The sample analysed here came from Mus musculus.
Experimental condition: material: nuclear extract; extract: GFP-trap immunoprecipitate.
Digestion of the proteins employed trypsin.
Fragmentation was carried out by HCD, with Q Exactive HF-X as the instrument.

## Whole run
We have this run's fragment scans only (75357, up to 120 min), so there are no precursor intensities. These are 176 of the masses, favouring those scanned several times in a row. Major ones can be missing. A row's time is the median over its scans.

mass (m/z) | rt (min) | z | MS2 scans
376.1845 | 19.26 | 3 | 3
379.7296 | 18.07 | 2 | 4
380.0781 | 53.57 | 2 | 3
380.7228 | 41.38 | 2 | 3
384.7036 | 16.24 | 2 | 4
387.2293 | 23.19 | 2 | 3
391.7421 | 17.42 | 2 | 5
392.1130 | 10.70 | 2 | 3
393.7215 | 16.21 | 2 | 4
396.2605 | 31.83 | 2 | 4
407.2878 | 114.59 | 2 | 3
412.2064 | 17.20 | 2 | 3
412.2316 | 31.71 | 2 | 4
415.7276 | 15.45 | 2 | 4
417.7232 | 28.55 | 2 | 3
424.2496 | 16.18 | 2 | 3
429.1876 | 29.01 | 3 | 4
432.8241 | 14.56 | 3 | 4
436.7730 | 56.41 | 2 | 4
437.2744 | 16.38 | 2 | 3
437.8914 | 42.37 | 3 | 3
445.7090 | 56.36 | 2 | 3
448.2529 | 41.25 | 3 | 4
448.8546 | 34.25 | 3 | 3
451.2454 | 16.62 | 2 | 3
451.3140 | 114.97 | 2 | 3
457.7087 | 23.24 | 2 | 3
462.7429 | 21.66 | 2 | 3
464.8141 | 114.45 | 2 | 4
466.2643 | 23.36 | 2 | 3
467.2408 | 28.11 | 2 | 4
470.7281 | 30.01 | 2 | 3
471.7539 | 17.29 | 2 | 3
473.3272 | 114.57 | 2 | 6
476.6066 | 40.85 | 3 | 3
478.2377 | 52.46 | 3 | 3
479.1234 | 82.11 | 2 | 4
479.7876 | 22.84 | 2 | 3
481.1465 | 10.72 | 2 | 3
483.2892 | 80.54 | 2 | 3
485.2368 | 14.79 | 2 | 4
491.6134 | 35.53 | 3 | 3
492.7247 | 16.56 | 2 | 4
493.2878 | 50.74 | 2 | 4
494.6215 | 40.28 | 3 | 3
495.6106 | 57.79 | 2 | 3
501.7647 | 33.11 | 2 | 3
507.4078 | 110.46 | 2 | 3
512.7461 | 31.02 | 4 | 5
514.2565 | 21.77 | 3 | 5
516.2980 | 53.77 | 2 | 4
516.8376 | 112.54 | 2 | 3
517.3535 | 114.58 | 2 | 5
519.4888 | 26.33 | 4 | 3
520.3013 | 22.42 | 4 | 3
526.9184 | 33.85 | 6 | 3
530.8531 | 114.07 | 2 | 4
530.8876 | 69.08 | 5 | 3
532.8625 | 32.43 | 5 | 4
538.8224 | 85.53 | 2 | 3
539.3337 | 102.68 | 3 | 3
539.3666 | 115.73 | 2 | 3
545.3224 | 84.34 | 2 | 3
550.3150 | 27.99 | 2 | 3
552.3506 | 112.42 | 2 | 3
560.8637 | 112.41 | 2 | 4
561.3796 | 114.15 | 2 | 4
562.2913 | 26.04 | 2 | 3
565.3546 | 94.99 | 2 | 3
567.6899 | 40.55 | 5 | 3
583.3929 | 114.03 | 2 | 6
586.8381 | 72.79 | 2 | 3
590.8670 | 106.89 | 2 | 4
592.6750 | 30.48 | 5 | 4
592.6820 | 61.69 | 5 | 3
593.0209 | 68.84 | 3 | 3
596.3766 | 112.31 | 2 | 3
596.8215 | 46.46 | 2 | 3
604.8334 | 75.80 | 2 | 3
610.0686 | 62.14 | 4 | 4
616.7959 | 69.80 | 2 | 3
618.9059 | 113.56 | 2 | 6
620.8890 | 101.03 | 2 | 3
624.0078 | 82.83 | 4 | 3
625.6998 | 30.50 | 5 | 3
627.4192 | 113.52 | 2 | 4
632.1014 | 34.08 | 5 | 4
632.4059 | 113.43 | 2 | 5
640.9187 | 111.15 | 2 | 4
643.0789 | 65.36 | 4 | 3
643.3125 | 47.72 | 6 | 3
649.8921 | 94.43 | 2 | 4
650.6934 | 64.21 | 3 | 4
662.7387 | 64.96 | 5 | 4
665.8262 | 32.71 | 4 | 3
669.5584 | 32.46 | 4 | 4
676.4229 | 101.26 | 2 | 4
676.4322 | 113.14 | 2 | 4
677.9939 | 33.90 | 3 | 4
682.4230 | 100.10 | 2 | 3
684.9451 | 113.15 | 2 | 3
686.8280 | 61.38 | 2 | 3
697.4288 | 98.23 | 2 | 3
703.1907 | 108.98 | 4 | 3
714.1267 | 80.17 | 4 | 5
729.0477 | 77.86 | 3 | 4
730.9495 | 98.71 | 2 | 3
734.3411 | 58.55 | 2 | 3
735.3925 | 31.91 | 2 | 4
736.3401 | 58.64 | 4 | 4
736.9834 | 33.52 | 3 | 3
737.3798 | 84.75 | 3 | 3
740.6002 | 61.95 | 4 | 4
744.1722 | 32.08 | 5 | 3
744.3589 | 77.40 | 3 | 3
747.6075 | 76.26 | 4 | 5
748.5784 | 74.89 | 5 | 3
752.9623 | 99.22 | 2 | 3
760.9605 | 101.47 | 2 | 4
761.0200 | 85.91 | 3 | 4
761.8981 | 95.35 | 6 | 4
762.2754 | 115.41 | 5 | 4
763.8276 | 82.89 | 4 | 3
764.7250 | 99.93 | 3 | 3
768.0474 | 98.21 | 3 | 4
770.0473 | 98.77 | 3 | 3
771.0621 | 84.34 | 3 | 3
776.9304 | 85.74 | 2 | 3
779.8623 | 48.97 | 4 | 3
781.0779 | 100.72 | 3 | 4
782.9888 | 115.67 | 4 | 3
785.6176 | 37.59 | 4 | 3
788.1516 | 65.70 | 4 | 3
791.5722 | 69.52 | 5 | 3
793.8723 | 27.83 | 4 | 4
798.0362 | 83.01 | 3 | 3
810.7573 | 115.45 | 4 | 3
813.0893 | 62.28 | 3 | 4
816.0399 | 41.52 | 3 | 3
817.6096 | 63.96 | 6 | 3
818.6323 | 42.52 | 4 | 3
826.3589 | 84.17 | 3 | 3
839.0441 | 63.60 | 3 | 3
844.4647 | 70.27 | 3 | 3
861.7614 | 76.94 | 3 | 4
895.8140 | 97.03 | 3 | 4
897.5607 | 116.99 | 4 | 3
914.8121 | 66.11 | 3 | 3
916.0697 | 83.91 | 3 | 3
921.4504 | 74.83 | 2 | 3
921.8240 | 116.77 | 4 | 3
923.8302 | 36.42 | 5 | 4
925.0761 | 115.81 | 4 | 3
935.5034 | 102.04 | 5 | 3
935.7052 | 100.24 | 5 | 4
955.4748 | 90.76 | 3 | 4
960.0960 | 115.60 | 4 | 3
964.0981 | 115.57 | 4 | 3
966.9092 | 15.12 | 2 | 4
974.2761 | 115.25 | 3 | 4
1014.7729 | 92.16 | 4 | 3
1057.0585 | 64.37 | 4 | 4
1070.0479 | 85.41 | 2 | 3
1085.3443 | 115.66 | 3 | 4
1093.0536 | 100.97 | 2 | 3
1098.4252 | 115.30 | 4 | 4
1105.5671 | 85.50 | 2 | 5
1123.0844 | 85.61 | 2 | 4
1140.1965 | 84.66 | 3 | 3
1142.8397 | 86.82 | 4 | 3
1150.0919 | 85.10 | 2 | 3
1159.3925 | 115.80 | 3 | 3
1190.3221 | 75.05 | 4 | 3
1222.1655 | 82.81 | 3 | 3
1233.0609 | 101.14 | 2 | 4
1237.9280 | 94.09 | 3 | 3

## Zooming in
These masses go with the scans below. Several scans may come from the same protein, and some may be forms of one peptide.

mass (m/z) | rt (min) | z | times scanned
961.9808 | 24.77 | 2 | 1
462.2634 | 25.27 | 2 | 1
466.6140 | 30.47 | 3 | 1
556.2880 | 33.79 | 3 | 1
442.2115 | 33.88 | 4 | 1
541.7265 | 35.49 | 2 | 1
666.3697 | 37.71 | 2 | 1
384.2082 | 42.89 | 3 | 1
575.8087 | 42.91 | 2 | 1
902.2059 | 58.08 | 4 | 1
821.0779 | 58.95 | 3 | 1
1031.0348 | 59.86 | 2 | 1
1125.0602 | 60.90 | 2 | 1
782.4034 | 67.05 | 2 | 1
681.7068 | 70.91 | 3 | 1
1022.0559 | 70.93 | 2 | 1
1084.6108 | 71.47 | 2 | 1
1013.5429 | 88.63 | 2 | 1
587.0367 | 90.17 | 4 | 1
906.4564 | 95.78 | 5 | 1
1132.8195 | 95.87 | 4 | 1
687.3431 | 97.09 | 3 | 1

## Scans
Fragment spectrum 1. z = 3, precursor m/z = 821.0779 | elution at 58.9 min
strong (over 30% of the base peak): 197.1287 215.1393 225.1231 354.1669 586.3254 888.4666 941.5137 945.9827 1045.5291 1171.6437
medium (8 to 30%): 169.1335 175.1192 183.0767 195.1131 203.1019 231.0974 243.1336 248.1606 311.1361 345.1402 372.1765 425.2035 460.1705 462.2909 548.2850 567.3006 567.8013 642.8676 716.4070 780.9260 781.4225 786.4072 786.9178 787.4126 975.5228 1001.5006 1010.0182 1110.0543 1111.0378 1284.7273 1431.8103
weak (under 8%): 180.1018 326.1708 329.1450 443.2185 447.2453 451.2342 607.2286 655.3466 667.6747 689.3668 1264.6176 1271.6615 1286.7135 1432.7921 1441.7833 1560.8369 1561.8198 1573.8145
Annotation:
mz,ion
169.1335,internal PV-CO
197.1287,internal PV
215.1393,a2
225.1231,b2-H2O
243.1336,b2
248.1606,y2
311.1361,internal EAQ-H2O
329.1450,internal EAQ
345.1402,internal SQE
354.1669,b3-H2O
372.1765,b3
425.2035,b4-H2O
443.2185,b4
460.1705,internal DSQE
462.2909,y4
586.3254,y11 2+
642.8676,y12 2+
716.4070,y13 2+
780.9260,y14 2+
781.4225,y14 2+ M+1
888.4666,y16 2+
945.9827,y17 2+
975.5228,y9
1001.5006,y18-NH3 2+
1010.0182,y18 2+
1045.5291,y19 2+
1110.0543,y20 2+
1171.6437,y11
1284.7273,y12
1560.8369,y14
Candidate sequences:
  EIEAQDSQEFLPVAGNRDTLTK [99%]
From: Paraneoplastic antigen-like protein 5 (Pnma5, Q5DTT8)

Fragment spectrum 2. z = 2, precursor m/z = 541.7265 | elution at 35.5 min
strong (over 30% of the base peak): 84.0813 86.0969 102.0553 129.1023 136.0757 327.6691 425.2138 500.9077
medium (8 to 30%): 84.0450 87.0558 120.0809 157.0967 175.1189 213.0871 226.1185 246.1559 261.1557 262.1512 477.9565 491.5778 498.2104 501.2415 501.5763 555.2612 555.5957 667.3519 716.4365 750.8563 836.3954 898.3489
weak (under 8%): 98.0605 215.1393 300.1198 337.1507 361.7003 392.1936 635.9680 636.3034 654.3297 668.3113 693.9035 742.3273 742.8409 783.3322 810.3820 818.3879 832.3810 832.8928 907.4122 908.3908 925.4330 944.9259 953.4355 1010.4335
Annotation:
mz,ion
84.0450,imm. E-H2O
84.0813,imm. K-NH3
87.0558,imm. N
102.0553,imm. E
120.0809,imm. F
129.1023,y1-H2O
157.0967,a2
261.1557,y2
300.1198,b3
392.1936,y3
498.2104,y8 2+
668.3113,y5
783.3322,y6
898.3489,y7
Candidate sequences:
  SPDDEFMNK [90%]
From: Paraneoplastic antigen-like protein 5 (Pnma5, Q5DTT8)

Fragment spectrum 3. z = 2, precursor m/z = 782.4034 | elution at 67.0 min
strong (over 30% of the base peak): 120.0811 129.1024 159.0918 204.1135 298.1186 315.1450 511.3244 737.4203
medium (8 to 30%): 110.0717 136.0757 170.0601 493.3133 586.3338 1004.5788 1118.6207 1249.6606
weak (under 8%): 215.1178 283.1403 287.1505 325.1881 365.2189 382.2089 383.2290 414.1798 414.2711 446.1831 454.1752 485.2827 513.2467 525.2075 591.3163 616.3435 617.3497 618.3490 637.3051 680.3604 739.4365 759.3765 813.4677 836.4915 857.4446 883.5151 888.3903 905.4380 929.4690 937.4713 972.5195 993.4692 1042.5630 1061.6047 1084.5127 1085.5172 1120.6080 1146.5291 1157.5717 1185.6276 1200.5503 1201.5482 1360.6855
Annotation:
mz,ion
129.1024,y1-H2O
159.0918,imm. W
283.1403,internal GGPA
287.1505,a2
298.1186,b2-NH3
315.1450,b2
325.1881,internal GPAV
365.2189,internal PAVP
414.2711,y4
446.1831,b3
511.3244,y5
591.3163,internal PAVPEP
680.3604,y14-H2O 2+
737.4203,y7
836.4915,y8
1004.5788,y10
1061.6047,y11
1118.6207,y12
1249.6606,y13
1360.6855,y14-NH3
Candidate sequences:
  WQMGGPAVPEPPGLK [99%]
From: Elongin BC and Polycomb repressive complex 2-associated protein (Epop, Q7TNS8)

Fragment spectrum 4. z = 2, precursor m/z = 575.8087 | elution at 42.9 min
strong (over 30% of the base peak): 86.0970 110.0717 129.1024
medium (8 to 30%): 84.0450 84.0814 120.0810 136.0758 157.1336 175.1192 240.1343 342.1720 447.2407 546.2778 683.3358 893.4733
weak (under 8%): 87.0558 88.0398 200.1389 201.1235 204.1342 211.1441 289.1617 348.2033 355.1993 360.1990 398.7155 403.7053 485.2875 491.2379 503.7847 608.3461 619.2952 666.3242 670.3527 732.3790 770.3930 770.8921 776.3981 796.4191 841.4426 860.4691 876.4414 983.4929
Annotation:
mz,ion
86.0970,imm. L/I
87.0558,imm. N
110.0717,imm. H
175.1192,y1
201.1235,internal SL
211.1441,internal LP
240.1343,b3-H2O
289.1617,y2
342.1720,y5 2+
348.2033,internal PLH
355.1993,b4
360.1990,y3
398.7155,y6 2+
447.2407,y7 2+
503.7847,y8 2+
546.2778,y4
683.3358,y5
796.4191,y6
876.4414,y7-NH3
893.4733,y7
Candidate sequences:
  GSLPLHWANR [99%]
From: Nucleolar protein 14 (Nop14, Q8R3N1)

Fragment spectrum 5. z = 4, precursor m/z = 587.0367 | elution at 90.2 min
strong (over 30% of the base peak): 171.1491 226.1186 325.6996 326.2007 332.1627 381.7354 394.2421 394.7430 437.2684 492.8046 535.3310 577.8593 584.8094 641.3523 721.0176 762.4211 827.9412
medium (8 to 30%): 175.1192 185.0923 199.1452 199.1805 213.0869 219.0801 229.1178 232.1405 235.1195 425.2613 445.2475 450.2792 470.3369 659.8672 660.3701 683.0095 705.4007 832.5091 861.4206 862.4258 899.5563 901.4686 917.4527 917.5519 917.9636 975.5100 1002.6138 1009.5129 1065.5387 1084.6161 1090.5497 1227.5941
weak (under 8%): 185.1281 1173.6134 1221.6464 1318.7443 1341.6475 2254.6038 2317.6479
Annotation:
mz,ion
175.1192,y1
185.0923,b2
232.1405,y2
584.8094,y9 2+
641.3523,y10 2+
705.4007,y11 2+
721.0176,y17 3+
762.4211,y12 2+
827.9412,y13 2+
901.4686,y14 2+
Candidate sequences:
  SPDDEFMNKLIYFLRDEGR [99%]
From: Paraneoplastic antigen-like protein 5 (Pnma5, Q5DTT8)

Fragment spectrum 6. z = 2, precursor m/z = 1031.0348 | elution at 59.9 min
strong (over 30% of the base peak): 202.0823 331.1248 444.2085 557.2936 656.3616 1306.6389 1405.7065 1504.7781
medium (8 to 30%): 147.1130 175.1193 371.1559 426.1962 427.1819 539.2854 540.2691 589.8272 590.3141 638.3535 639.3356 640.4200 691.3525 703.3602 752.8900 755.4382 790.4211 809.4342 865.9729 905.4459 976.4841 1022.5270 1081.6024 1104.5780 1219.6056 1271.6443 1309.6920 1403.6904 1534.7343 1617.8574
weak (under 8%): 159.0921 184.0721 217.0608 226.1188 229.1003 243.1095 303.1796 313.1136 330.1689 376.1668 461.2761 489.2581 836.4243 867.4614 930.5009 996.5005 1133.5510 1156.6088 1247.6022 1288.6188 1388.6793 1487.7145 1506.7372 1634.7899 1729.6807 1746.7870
Annotation:
mz,ion
159.0921,imm. W
175.1193,y1
184.0721,b2-H2O
202.0823,b2
303.1796,y2
313.1136,b3-H2O
330.1689,internal SEL
331.1248,b3
426.1962,b4-H2O
427.1819,b4-NH3
444.2085,b4
489.2581,y3
539.2854,b5-H2O
540.2691,b5-NH3
557.2936,b5
638.3535,b6-H2O
639.3356,b6-NH3
656.3616,b6
691.3525,y5
703.3602,y12 2+
752.8900,y13 2+
755.4382,b7
790.4211,y6
809.4342,y14 2+
865.9729,y15 2+
905.4459,y7
930.5009,y16 2+
976.4841,y8
1022.5270,p-NH3 2+
1104.5780,y9
1219.6056,y10
1271.6443,b12
1288.6188,y11-H2O
1306.6389,y11
1388.6793,y12-NH3
1405.7065,y12
1504.7781,y13
1617.8574,y14
Candidate sequences:
  NSELLVVSDKADVTTWQR [99%]
From: Nucleolar protein 14 (Nop14, Q8R3N1)
Probably co-isolated: RVIISAPSADAPMFVMGVNHEKYDNSLK (3+, m/z 1030.53): y1 147.1130, y7 867.4614, y8 996.5005, b11 1081.6024, y10 1247.6022, b13 1309.6920, y12 1403.6904, y13 1534.7343

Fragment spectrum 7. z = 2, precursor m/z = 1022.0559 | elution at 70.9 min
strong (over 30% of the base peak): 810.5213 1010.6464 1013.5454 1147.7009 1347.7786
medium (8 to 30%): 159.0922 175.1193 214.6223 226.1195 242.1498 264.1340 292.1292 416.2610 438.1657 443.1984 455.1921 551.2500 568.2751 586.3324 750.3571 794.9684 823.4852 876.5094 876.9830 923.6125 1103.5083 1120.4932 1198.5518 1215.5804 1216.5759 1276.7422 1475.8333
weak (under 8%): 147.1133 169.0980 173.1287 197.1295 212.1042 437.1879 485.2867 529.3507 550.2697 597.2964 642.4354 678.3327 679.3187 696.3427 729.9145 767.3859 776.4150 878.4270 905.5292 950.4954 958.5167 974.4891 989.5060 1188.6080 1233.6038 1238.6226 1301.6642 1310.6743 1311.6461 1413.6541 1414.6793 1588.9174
Annotation:
mz,ion
169.0980,internal PA
175.1193,y1
242.1498,internal LQ
264.1340,a2
292.1292,b2
416.2610,y3
437.1879,b3-H2O
438.1657,b3-NH3
455.1921,b3
529.3507,y4
550.2697,b4-H2O
551.2500,b4-NH3
568.2751,b4
642.4354,y5
678.3327,b5-H2O
679.3187,b5-NH3
696.3427,b5
729.9145,y13-NH3 2+
750.3571,b6-NH3
767.3859,b6
794.9684,y14 2+
810.5213,y7
876.5094,y15 2+
923.6125,y8
1010.6464,y9
1013.5454,p-NH3 2+
1120.4932,b9
1147.7009,y10
1215.5804,b10-H2O
1216.5759,b10-NH3
1233.6038,b10
1276.7422,y11
1347.7786,y12
1475.8333,y13
1588.9174,y14
Candidate sequences:
  QYYLQAEHSLPALIQIR [99%]
From: Programmed cell death protein 7 (Pdcd7, Q9WTY1)

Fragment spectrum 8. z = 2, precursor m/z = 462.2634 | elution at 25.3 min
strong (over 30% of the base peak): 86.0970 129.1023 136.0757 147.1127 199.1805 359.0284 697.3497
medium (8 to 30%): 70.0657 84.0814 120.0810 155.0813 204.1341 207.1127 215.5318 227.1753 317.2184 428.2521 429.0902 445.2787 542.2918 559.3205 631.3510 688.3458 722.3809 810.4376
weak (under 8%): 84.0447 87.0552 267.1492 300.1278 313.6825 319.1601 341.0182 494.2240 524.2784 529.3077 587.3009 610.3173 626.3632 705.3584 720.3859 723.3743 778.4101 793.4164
Annotation:
mz,ion
84.0814,imm. K-NH3
86.0970,imm. L/I
129.1023,y1-H2O
136.0757,imm. Y
147.1127,y1
199.1805,a2
204.1341,y2
227.1753,b2
319.1601,y3
494.2240,internal SYKD
610.3173,y5
697.3497,y6
720.3859,b6
793.4164,y7-NH3
810.4376,y7
Candidate sequences:
  LLSYKDGK [99%]
From: Nucleolar protein 14 (Nop14, Q8R3N1)
Probably co-isolated: EAYNQGLK (2+, m/z 461.74): y3 317.2184, y4 445.2787, y5 559.3205, y6 722.3809

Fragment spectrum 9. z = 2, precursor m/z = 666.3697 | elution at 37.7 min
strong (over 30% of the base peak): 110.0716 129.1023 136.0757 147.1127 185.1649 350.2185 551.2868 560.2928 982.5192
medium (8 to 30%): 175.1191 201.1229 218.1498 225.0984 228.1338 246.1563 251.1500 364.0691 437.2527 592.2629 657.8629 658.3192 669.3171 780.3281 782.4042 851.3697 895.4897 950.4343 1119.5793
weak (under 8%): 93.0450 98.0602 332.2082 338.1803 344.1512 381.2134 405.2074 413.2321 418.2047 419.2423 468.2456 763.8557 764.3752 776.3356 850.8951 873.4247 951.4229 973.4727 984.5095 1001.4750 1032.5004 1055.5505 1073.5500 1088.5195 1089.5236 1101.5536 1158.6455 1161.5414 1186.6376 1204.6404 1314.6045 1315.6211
Annotation:
mz,ion
110.0716,imm. H
129.1023,y1-H2O
136.0757,imm. Y
147.1127,y1
185.1649,a2
201.1229,y2-NH3
218.1498,y2
225.0984,internal HS
228.1338,internal LN
251.1500,internal IH
338.1803,internal IHS
350.2185,b3
381.2134,y3
419.2423,b4-H2O
437.2527,b4
468.2456,y4
551.2868,y10-H2O 2+
560.2928,y10 2+
669.3171,y6
782.4042,y7
895.4897,y8
982.5192,y9
1119.5793,y10
Candidate sequences:
  VIHSILNSSYAK [99%]
From: Tubulin gamma-1 chain (Tubg1, P83887) (or a close relative)
Probably co-isolated: HHNQSTAINLNNPESQSMHLETR (4+, m/z 665.32): y1 175.1191, y3 405.2074, y7 873.4247, y9 1088.5195, y11 1314.6045

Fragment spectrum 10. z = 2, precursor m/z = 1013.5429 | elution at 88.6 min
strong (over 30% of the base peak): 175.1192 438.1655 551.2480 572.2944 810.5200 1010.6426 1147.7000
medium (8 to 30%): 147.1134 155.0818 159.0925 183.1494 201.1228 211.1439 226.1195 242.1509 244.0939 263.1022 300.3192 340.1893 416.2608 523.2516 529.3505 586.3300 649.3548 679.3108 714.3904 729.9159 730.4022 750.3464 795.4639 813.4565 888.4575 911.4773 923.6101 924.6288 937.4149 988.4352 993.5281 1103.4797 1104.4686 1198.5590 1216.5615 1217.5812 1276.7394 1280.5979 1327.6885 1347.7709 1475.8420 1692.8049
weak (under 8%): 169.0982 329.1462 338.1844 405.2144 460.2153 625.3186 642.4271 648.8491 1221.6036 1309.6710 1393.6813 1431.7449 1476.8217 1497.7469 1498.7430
Relative to scan 7, the neutral mass is about 17.03 Da lighter. Shared peaks include that scan's y5, y7, y8, y9, y10, y11, y12 and y13. Moved by the same mass: scan 7's b3 to 438.1655, b4 to 551.2480, b5 to 679.3108, b6 to 750.3464, b9 to 1103.4797.
Annotation:
mz,ion
169.0982,internal PA
175.1192,y1
183.1494,internal LP-CO
201.1228,internal SL
211.1439,internal LP
242.1509,internal LQ
329.1462,internal QAE
338.1844,internal HSL
405.2144,internal YLQ
416.2608,y3
438.1655,b3
523.2516,a4
529.3505,y4
551.2480,b4
642.4271,y5
679.3108,b5
729.9159,y13-NH3 2+
750.3464,b6
810.5200,y7
923.6101,y8
1010.6426,y9
1103.4797,b9
1147.7000,y10
1198.5590,b10-H2O
1216.5615,b10
1276.7394,y11
1347.7709,y12
1475.8420,y13
1497.7469,b13
1498.7430,b13 M+1
Candidate sequences:
  [Gln->pyro-Glu]-QYYLQAEHSLPALIQIR [99%]
From: Programmed cell death protein 7 (Pdcd7, Q9WTY1)

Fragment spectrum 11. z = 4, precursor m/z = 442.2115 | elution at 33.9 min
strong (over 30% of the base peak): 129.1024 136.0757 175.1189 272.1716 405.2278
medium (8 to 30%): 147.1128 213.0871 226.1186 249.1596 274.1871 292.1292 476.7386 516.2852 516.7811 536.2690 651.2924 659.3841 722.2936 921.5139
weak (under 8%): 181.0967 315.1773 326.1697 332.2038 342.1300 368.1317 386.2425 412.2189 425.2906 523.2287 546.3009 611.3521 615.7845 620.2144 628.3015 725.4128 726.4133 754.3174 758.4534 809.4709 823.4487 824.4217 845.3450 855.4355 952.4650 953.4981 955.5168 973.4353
Annotation:
mz,ion
136.0757,imm. Y
175.1189,y1
213.0871,internal PD
226.1186,internal PQ
274.1871,y2
342.1300,internal PDE
386.2425,b3
405.2278,y3
412.2189,b7 2+
476.7386,b8 2+
536.2690,y4
611.3521,b5
615.7845,b10 2+
651.2924,y5
952.4650,b8
Candidate sequences:
  KEKPQPDEYDMMVR [99%]
From: Nucleolar protein 14 (Nop14, Q8R3N1)
Probably co-isolated: IYQYVINKER (3+, m/z 442.58): y4 546.3009, y5 659.3841, y6 758.4534, y7 921.5139

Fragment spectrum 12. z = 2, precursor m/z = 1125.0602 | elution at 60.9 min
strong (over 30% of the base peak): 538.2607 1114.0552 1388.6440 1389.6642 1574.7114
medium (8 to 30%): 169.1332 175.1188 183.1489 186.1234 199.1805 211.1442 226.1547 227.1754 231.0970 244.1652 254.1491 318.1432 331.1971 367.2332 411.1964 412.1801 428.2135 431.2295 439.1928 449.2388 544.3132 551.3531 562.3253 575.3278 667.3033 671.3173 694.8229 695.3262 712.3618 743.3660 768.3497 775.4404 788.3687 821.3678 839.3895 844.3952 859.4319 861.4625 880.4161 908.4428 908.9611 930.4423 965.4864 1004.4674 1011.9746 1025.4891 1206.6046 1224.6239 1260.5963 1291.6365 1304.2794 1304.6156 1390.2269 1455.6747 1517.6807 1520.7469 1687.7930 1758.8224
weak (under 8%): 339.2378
Annotation:
mz,ion
199.1805,a2
227.1754,b2
449.2388,internal IYTA
538.2607,y4
544.3132,b5-H2O
562.3253,b5
667.3033,y5
694.8229,y12 2+
695.3262,y12 2+ M+1
844.3952,y15 2+
861.4625,b8
930.4423,y17 2+
1011.9746,y18 2+
1025.4891,y9
1206.6046,b11-H2O
1224.6239,b11
1388.6440,y12
1517.6807,y13
1574.7114,y14
1687.7930,y15
1758.8224,y16
Candidate sequences:
  IIYTALGEPHEGSTLESFRE [99%]
From: Paraneoplastic antigen-like protein 5 (Pnma5, Q5DTT8)

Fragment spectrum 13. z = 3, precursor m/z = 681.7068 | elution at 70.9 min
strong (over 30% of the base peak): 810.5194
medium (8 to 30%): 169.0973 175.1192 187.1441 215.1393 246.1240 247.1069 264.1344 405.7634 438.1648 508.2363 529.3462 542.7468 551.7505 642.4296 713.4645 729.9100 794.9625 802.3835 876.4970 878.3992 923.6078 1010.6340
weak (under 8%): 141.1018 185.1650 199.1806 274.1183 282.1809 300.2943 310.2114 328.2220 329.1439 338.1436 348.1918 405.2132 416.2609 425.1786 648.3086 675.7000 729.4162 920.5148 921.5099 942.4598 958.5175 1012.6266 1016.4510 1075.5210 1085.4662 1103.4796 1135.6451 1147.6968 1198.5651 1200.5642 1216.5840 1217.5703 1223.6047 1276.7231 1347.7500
Same neutral mass as scan 7, in a different charge state and at about the same time. Shared peaks include scan 7's y4, y5, y7, y8, y9, y10, y14 2+ and y15 2+.
Annotation:
mz,ion
141.1018,internal PA-CO
169.0973,internal PA
175.1192,y1
264.1344,a2
274.1183,b2-H2O
282.1809,internal LPA
329.1439,internal QAE
338.1436,internal AEH
405.2132,internal YLQ
405.7634,y7 2+
416.2609,y3
425.1786,internal AEHS
438.1648,b3-NH3
508.2363,b8-H2O 2+
529.3462,y4
551.7505,b9-H2O 2+
642.4296,y5
675.7000,p-H2O 3+
713.4645,y6
729.4162,y13-H2O 2+
729.9100,y13-NH3 2+
794.9625,y14 2+
810.5194,y7
876.4970,y15 2+
878.3992,b7-H2O
923.6078,y8
1010.6340,y9
1016.4510,b8-NH3
1103.4796,b9-NH3
1147.6968,y10
Candidate sequences:
  QYYLQAEHSLPALIQIR [99%]
From: Programmed cell death protein 7 (Pdcd7, Q9WTY1)

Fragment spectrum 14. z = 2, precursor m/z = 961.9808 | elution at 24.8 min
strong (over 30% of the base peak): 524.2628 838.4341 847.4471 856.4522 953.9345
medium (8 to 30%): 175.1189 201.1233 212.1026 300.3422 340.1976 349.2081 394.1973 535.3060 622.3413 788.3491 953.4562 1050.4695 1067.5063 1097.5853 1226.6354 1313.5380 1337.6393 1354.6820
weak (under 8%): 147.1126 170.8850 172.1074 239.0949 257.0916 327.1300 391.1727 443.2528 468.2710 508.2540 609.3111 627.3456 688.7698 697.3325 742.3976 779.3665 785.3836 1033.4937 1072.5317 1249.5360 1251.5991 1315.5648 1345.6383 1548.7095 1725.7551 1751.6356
Annotation:
mz,ion
147.1126,y1
201.1233,internal VT
212.1026,internal PN
327.1300,b3
340.1976,internal PNK
349.2081,y3
508.2540,internal PHSSV
535.3060,y5
622.3413,y6
697.3325,b6
779.3665,b14-NH3 2+
838.4341,y8-H2O
847.4471,y15 2+
856.4522,y8
1067.5063,b9
1097.5853,y10
1226.6354,y11
Candidate sequences:
  NDPNKQEQIPHSSVTTK [99%]
From: Paraneoplastic antigen-like protein 5 (Pnma5, Q5DTT8)

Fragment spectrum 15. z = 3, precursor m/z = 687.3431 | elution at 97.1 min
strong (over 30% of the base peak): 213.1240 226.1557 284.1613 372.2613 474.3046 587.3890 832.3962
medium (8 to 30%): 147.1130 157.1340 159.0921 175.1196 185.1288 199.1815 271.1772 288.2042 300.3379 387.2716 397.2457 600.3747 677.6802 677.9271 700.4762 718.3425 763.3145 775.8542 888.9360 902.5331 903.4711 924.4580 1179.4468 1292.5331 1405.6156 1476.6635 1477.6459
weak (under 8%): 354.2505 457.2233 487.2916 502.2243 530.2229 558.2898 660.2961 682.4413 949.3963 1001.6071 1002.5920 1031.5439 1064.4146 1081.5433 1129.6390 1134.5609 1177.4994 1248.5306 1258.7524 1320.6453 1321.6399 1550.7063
Annotation:
mz,ion
147.1130,y1
159.0921,imm. W
185.1288,a2
213.1240,b2
226.1557,internal PK
284.1613,b3
354.2505,y3-H2O
372.2613,y3
397.2457,b4
487.2916,y4
530.2229,internal LDDW
600.3747,y5
718.3425,y12 2+
775.8542,y13 2+
832.3962,y14 2+
888.9360,y15 2+
903.4711,y8
924.4580,y16 2+
1134.5609,y10
1320.6453,y11
1321.6399,y11 M+1
1550.7063,y13
Candidate sequences:
  [Acetyl]-AVALLDDWCKGMDLDPKK [99%]
From: Paraneoplastic antigen-like protein 5 (Pnma5, Q5DTT8)

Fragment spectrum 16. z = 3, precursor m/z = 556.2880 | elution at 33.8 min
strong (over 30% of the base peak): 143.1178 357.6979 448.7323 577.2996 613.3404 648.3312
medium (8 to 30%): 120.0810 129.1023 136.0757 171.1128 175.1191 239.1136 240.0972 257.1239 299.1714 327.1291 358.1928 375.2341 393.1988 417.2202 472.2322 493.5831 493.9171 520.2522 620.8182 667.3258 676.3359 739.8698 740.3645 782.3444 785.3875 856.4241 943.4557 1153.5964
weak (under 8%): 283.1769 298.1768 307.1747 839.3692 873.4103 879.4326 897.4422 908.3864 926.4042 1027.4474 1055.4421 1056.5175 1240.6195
Annotation:
mz,ion
143.1178,a2
171.1128,b2
175.1191,y1
257.1239,internal QQ
298.1768,internal SPL
299.1714,b3
375.2341,y3
393.1988,y7 2+
472.2322,y9 2+
577.2996,y11 2+
620.8182,y12 2+
648.3312,y6
676.3359,y13-NH3 2+
739.8698,y14-H2O 2+
740.3645,y14-NH3 2+
785.3875,y7
856.4241,y8
943.4557,y9
1153.5964,y11
1240.6195,y12
Candidate sequences:
  AVQQSPLSAHSADSIR [99%]
From: Paraneoplastic antigen-like protein 5 (Pnma5, Q5DTT8)
Probably co-isolated: RAEYFDGSEPVQNR (3+, m/z 556.60): y3 417.2202, b4 520.2522, y5 613.3404, b6 782.3444, b7 839.3692, b8 926.4042, b9 1055.4421

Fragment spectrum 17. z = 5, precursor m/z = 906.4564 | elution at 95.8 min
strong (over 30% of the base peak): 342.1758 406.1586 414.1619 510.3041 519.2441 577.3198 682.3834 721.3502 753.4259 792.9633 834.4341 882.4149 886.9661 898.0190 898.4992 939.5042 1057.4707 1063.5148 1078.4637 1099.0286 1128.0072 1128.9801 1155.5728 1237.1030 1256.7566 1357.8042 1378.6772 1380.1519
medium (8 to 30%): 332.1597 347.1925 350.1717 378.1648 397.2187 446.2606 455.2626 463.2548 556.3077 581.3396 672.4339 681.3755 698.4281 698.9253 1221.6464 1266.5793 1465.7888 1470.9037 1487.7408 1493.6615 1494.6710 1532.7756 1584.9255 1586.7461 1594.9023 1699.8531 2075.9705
Annotation:
mz,ion
397.2187,y3
414.1619,b6-H2O 2+
510.3041,y4
581.3396,y5
681.3755,internal PQGWVL
682.3834,y6
753.4259,y7
886.9661,y16 2+
939.5042,y8
1057.4707,b8
1378.6772,b24 2+
1493.6615,b12
1494.6710,b12 M+1
2075.9705,b18
Candidate sequences:
  HDWDQYLVPSDHPKGNSVPQGWVLPPLPSNDIWATAIQLH [90%]
From: Programmed cell death protein 7 (Pdcd7, Q9WTY1)
Probably co-isolated: NINITKDLLDLLVEAK (2+, m/z 906.53): b3 342.1758, y3 347.1925, y4 446.2606, b4 455.2626, b5 556.3077, y14 1584.9255, b14 1594.9023

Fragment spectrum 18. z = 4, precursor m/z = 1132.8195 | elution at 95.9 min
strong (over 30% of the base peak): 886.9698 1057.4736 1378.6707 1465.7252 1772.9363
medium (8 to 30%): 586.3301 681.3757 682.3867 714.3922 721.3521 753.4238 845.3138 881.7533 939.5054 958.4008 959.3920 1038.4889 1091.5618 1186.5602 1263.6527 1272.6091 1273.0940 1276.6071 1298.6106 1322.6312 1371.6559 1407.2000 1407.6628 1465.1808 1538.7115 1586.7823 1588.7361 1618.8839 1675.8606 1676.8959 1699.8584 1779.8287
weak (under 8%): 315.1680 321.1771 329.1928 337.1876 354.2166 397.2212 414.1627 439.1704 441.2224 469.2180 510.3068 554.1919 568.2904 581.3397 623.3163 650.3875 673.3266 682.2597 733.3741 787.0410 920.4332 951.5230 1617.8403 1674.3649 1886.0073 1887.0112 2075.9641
Same neutral mass as scan 17, in a different charge state and at about the same time. Shared peaks include scan 17's b24 2+, y3, y4, y5, y6, y7, y8 and y16 2+.
Annotation:
mz,ion
397.2212,y3
414.1627,b6-H2O 2+
439.1704,b3
469.2180,internal PQGW
510.3068,y4
554.1919,b4
568.2904,internal PQGWV
581.3397,y5
681.3757,internal PQGWVL
682.2597,b5
682.3867,y6
733.3741,y13 2+
753.4238,y7
845.3138,b6
881.7533,b23 3+
886.9698,y16 2+
939.5054,y8
958.4008,b7
1038.4889,b18 2+
1057.4736,b8
1263.6527,y11-H2O
1272.6091,b22 2+
1378.6707,b24 2+
1465.7252,y13
1675.8606,y15
1772.9363,y16
1886.0073,y17
1887.0112,y17 M+1
2075.9641,b18
Candidate sequences:
  HDWDQYLVPSDHPKGNSVPQGWVLPPLPSNDIWATAIQLH [90%]
From: Programmed cell death protein 7 (Pdcd7, Q9WTY1)

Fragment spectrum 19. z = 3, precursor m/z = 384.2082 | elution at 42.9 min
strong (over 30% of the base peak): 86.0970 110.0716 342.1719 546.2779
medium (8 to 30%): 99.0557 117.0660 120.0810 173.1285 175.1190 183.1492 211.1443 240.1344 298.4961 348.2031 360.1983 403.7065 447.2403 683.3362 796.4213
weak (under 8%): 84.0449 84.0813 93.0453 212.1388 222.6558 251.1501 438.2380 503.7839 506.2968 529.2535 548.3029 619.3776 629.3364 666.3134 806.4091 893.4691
Same neutral mass as scan 4, at another charge and at about the same time. Recurring here: scan 4's y3, y4, y5, y5 2+, y6, y7, y7 2+ and y8 2+.
Annotation:
mz,ion
86.0970,imm. L/I
110.0716,imm. H
117.0660,a2
175.1190,y1
183.1492,internal LP-CO
211.1443,internal LP
240.1344,b3-H2O
251.1501,internal LH
298.4961,y7 3+
342.1719,y5 2+
348.2031,internal PLH
360.1983,y3
447.2403,y7 2+
503.7839,y8 2+
529.2535,y4-NH3
546.2779,y4
666.3134,y5-NH3
683.3362,y5
796.4213,y6
893.4691,y7
Candidate sequences:
  GSLPLHWANR [99%]
From: Nucleolar protein 14 (Nop14, Q8R3N1)

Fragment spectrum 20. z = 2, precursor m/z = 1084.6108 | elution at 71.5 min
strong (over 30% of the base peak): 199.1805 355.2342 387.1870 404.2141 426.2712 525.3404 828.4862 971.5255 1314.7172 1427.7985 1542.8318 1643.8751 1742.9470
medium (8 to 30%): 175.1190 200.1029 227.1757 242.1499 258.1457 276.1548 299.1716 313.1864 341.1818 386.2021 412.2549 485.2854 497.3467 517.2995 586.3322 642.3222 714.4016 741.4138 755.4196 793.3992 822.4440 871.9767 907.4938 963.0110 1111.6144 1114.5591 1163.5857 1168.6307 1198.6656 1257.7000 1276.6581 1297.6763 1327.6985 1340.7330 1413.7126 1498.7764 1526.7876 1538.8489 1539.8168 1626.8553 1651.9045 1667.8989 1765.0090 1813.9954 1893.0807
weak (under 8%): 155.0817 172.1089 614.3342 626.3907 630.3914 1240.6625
Annotation:
mz,ion
172.1089,internal QA-CO
199.1805,a2
200.1029,internal QA
227.1757,b2
242.1499,internal LQ
258.1457,y2-H2O
276.1548,y2
299.1716,internal QAV
313.1864,internal LQA
355.2342,b3
386.2021,y3-H2O
387.1870,y3-NH3
404.2141,y3
412.2549,internal LQAV
426.2712,b4
497.3467,a5
517.2995,y4
525.3404,b5
626.3907,b6
630.3914,y5
714.4016,y12 2+
741.4138,b7
822.4440,y14 2+
828.4862,y7
871.9767,y15 2+
907.4938,y16 2+
963.0110,y17-NH3 2+
971.5255,y17 2+
1240.6625,y10-NH3
1257.7000,y10
1297.6763,y11-NH3
1314.7172,y11
1340.7330,b12
1427.7985,y12
1538.8489,b14
1542.8318,y13
1626.8553,y14-NH3
1643.8751,y14
1651.9045,b15
1742.9470,y15
1765.0090,b16
1813.9954,y16
1893.0807,b17
Candidate sequences:
  LLQAVTDLGWSRPTLIQEK [99%]
From: Probable ATP-dependent RNA helicase DDX56 (Ddx56, Q9D0R4)

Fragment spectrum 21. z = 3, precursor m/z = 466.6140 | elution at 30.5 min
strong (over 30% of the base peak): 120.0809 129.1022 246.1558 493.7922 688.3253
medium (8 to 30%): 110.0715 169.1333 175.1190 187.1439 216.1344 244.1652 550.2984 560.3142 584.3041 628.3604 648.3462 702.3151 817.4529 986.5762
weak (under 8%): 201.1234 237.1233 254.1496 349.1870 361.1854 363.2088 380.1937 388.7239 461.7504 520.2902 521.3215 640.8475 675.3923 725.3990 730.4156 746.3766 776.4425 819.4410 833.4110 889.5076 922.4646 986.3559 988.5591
Annotation:
mz,ion
120.0809,imm. F
175.1190,y1
216.1344,b2
246.1558,b5-H2O 2+
388.7239,y6 2+
493.7922,y8 2+
520.2902,y4
648.3462,y5
776.4425,y6
986.5762,y8
Candidate sequences:
  SKPVPLKQFTPR [99%]
From: Nucleolar protein 14 (Nop14, Q8R3N1)

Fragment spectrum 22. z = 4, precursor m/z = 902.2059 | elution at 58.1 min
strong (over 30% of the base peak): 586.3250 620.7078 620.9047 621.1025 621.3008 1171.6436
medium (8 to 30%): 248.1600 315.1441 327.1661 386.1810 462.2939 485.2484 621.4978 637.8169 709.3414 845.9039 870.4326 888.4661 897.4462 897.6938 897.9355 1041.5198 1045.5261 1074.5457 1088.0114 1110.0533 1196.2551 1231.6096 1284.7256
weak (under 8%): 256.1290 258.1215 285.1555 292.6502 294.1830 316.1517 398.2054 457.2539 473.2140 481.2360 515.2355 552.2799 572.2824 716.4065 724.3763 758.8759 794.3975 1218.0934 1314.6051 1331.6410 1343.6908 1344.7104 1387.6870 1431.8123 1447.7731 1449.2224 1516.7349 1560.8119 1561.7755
Compared with scan 1, this peptide measures about 1144.58 Da heavier. Recurring here: that scan's y11, y11 2+, y12, y13 2+, y14, y16 2+, y19 2+ and y20 2+. Shifted by that mass: that scan's b2 to 1387.6870 (b13 here), b3 to 1516.7349 (b14 here).
Annotation:
mz,ion
248.1600,y2
258.1215,internal AW
315.1441,b3
386.1810,b4
457.2539,a5
462.2939,y4
485.2484,b5
572.2824,b6
586.3250,y11 2+
637.8169,b12 2+
709.3414,b7
716.4065,y13 2+
758.8759,b14 2+
794.3975,b15 2+
888.4661,y16 2+
897.6938,p-H2O 4+
897.9355,p-NH3 4+
1045.5261,y19 2+
1088.0114,b20 2+
1110.0533,y20 2+
1171.6436,y11
1218.0934,b22 2+
1284.7256,y12
1343.6908,y24 2+
1387.6870,b13
1431.8123,y13
1449.2224,y26 2+
1516.7349,b14
1560.8119,y14
Candidate sequences:
  GAWAVSHPNPKEIEAQDSQEFLPVAGNRDTLTK [99%]
From: Paraneoplastic antigen-like protein 5 (Pnma5, Q5DTT8)

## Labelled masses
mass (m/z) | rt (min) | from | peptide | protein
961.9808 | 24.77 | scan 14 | NDPNKQEQIPHSSVTTK | Pnma5
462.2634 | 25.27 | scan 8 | LLSYKDGK | Nop14
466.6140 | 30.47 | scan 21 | SKPVPLKQFTPR | Nop14
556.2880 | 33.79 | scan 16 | AVQQSPLSAHSADSIR | Pnma5
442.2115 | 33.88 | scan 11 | KEKPQPDEYDMMVR | Nop14
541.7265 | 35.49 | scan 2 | SPDDEFMNK | Pnma5
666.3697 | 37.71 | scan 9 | VIHSILNSSYAK | Tubg1 (or a close relative)
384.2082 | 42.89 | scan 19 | GSLPLHWANR | Nop14
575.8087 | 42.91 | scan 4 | GSLPLHWANR | Nop14
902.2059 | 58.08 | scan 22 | GAWAVSHPNPKEIEAQDSQEFLPVAGNRDTLTK | Pnma5
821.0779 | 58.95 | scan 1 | EIEAQDSQEFLPVAGNRDTLTK | Pnma5
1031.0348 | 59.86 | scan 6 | NSELLVVSDKADVTTWQR | Nop14
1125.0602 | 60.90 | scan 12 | IIYTALGEPHEGSTLESFRE | Pnma5
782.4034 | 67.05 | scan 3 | WQMGGPAVPEPPGLK | Epop
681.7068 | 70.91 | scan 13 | QYYLQAEHSLPALIQIR | Pdcd7
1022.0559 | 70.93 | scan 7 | QYYLQAEHSLPALIQIR | Pdcd7
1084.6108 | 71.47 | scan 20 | LLQAVTDLGWSRPTLIQEK | Ddx56
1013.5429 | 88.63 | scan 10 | [Gln->pyro-Glu]-QYYLQAEHSLPALIQIR | Pdcd7
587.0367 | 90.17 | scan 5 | SPDDEFMNKLIYFLRDEGR | Pnma5
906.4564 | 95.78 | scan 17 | HDWDQYLVPSDHPKGNSVPQGWVLPPLPSNDIWATAIQLH | Pdcd7
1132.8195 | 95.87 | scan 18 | HDWDQYLVPSDHPKGNSVPQGWVLPPLPSNDIWATAIQLH | Pdcd7
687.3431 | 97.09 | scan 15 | [Acetyl]-AVALLDDWCKGMDLDPKK | Pnma5

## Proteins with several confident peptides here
- Scans 1, 2, 5, 12, 14, 15, 16 and 22: 8 peptides of Paraneoplastic antigen-like protein 5 (Pnma5, Q5DTT8). These scans cover residues 2-19, 97-115, 274-289, 424-456, 488-504 and 599-618 of its 618 residues.
- Scans 4, 6, 8, 11, 19 and 21: 5 peptides of Nucleolar protein 14 (Nop14, Q8R3N1). These scans cover residues 243-256, 328-335, 647-674 and 761-772 of its 860 residues.
- Scans 7, 10, 13, 17 and 18: 2 peptides of Programmed cell death protein 7 (Pdcd7, Q9WTY1). These scans cover residues 426-482 of its 482 residues.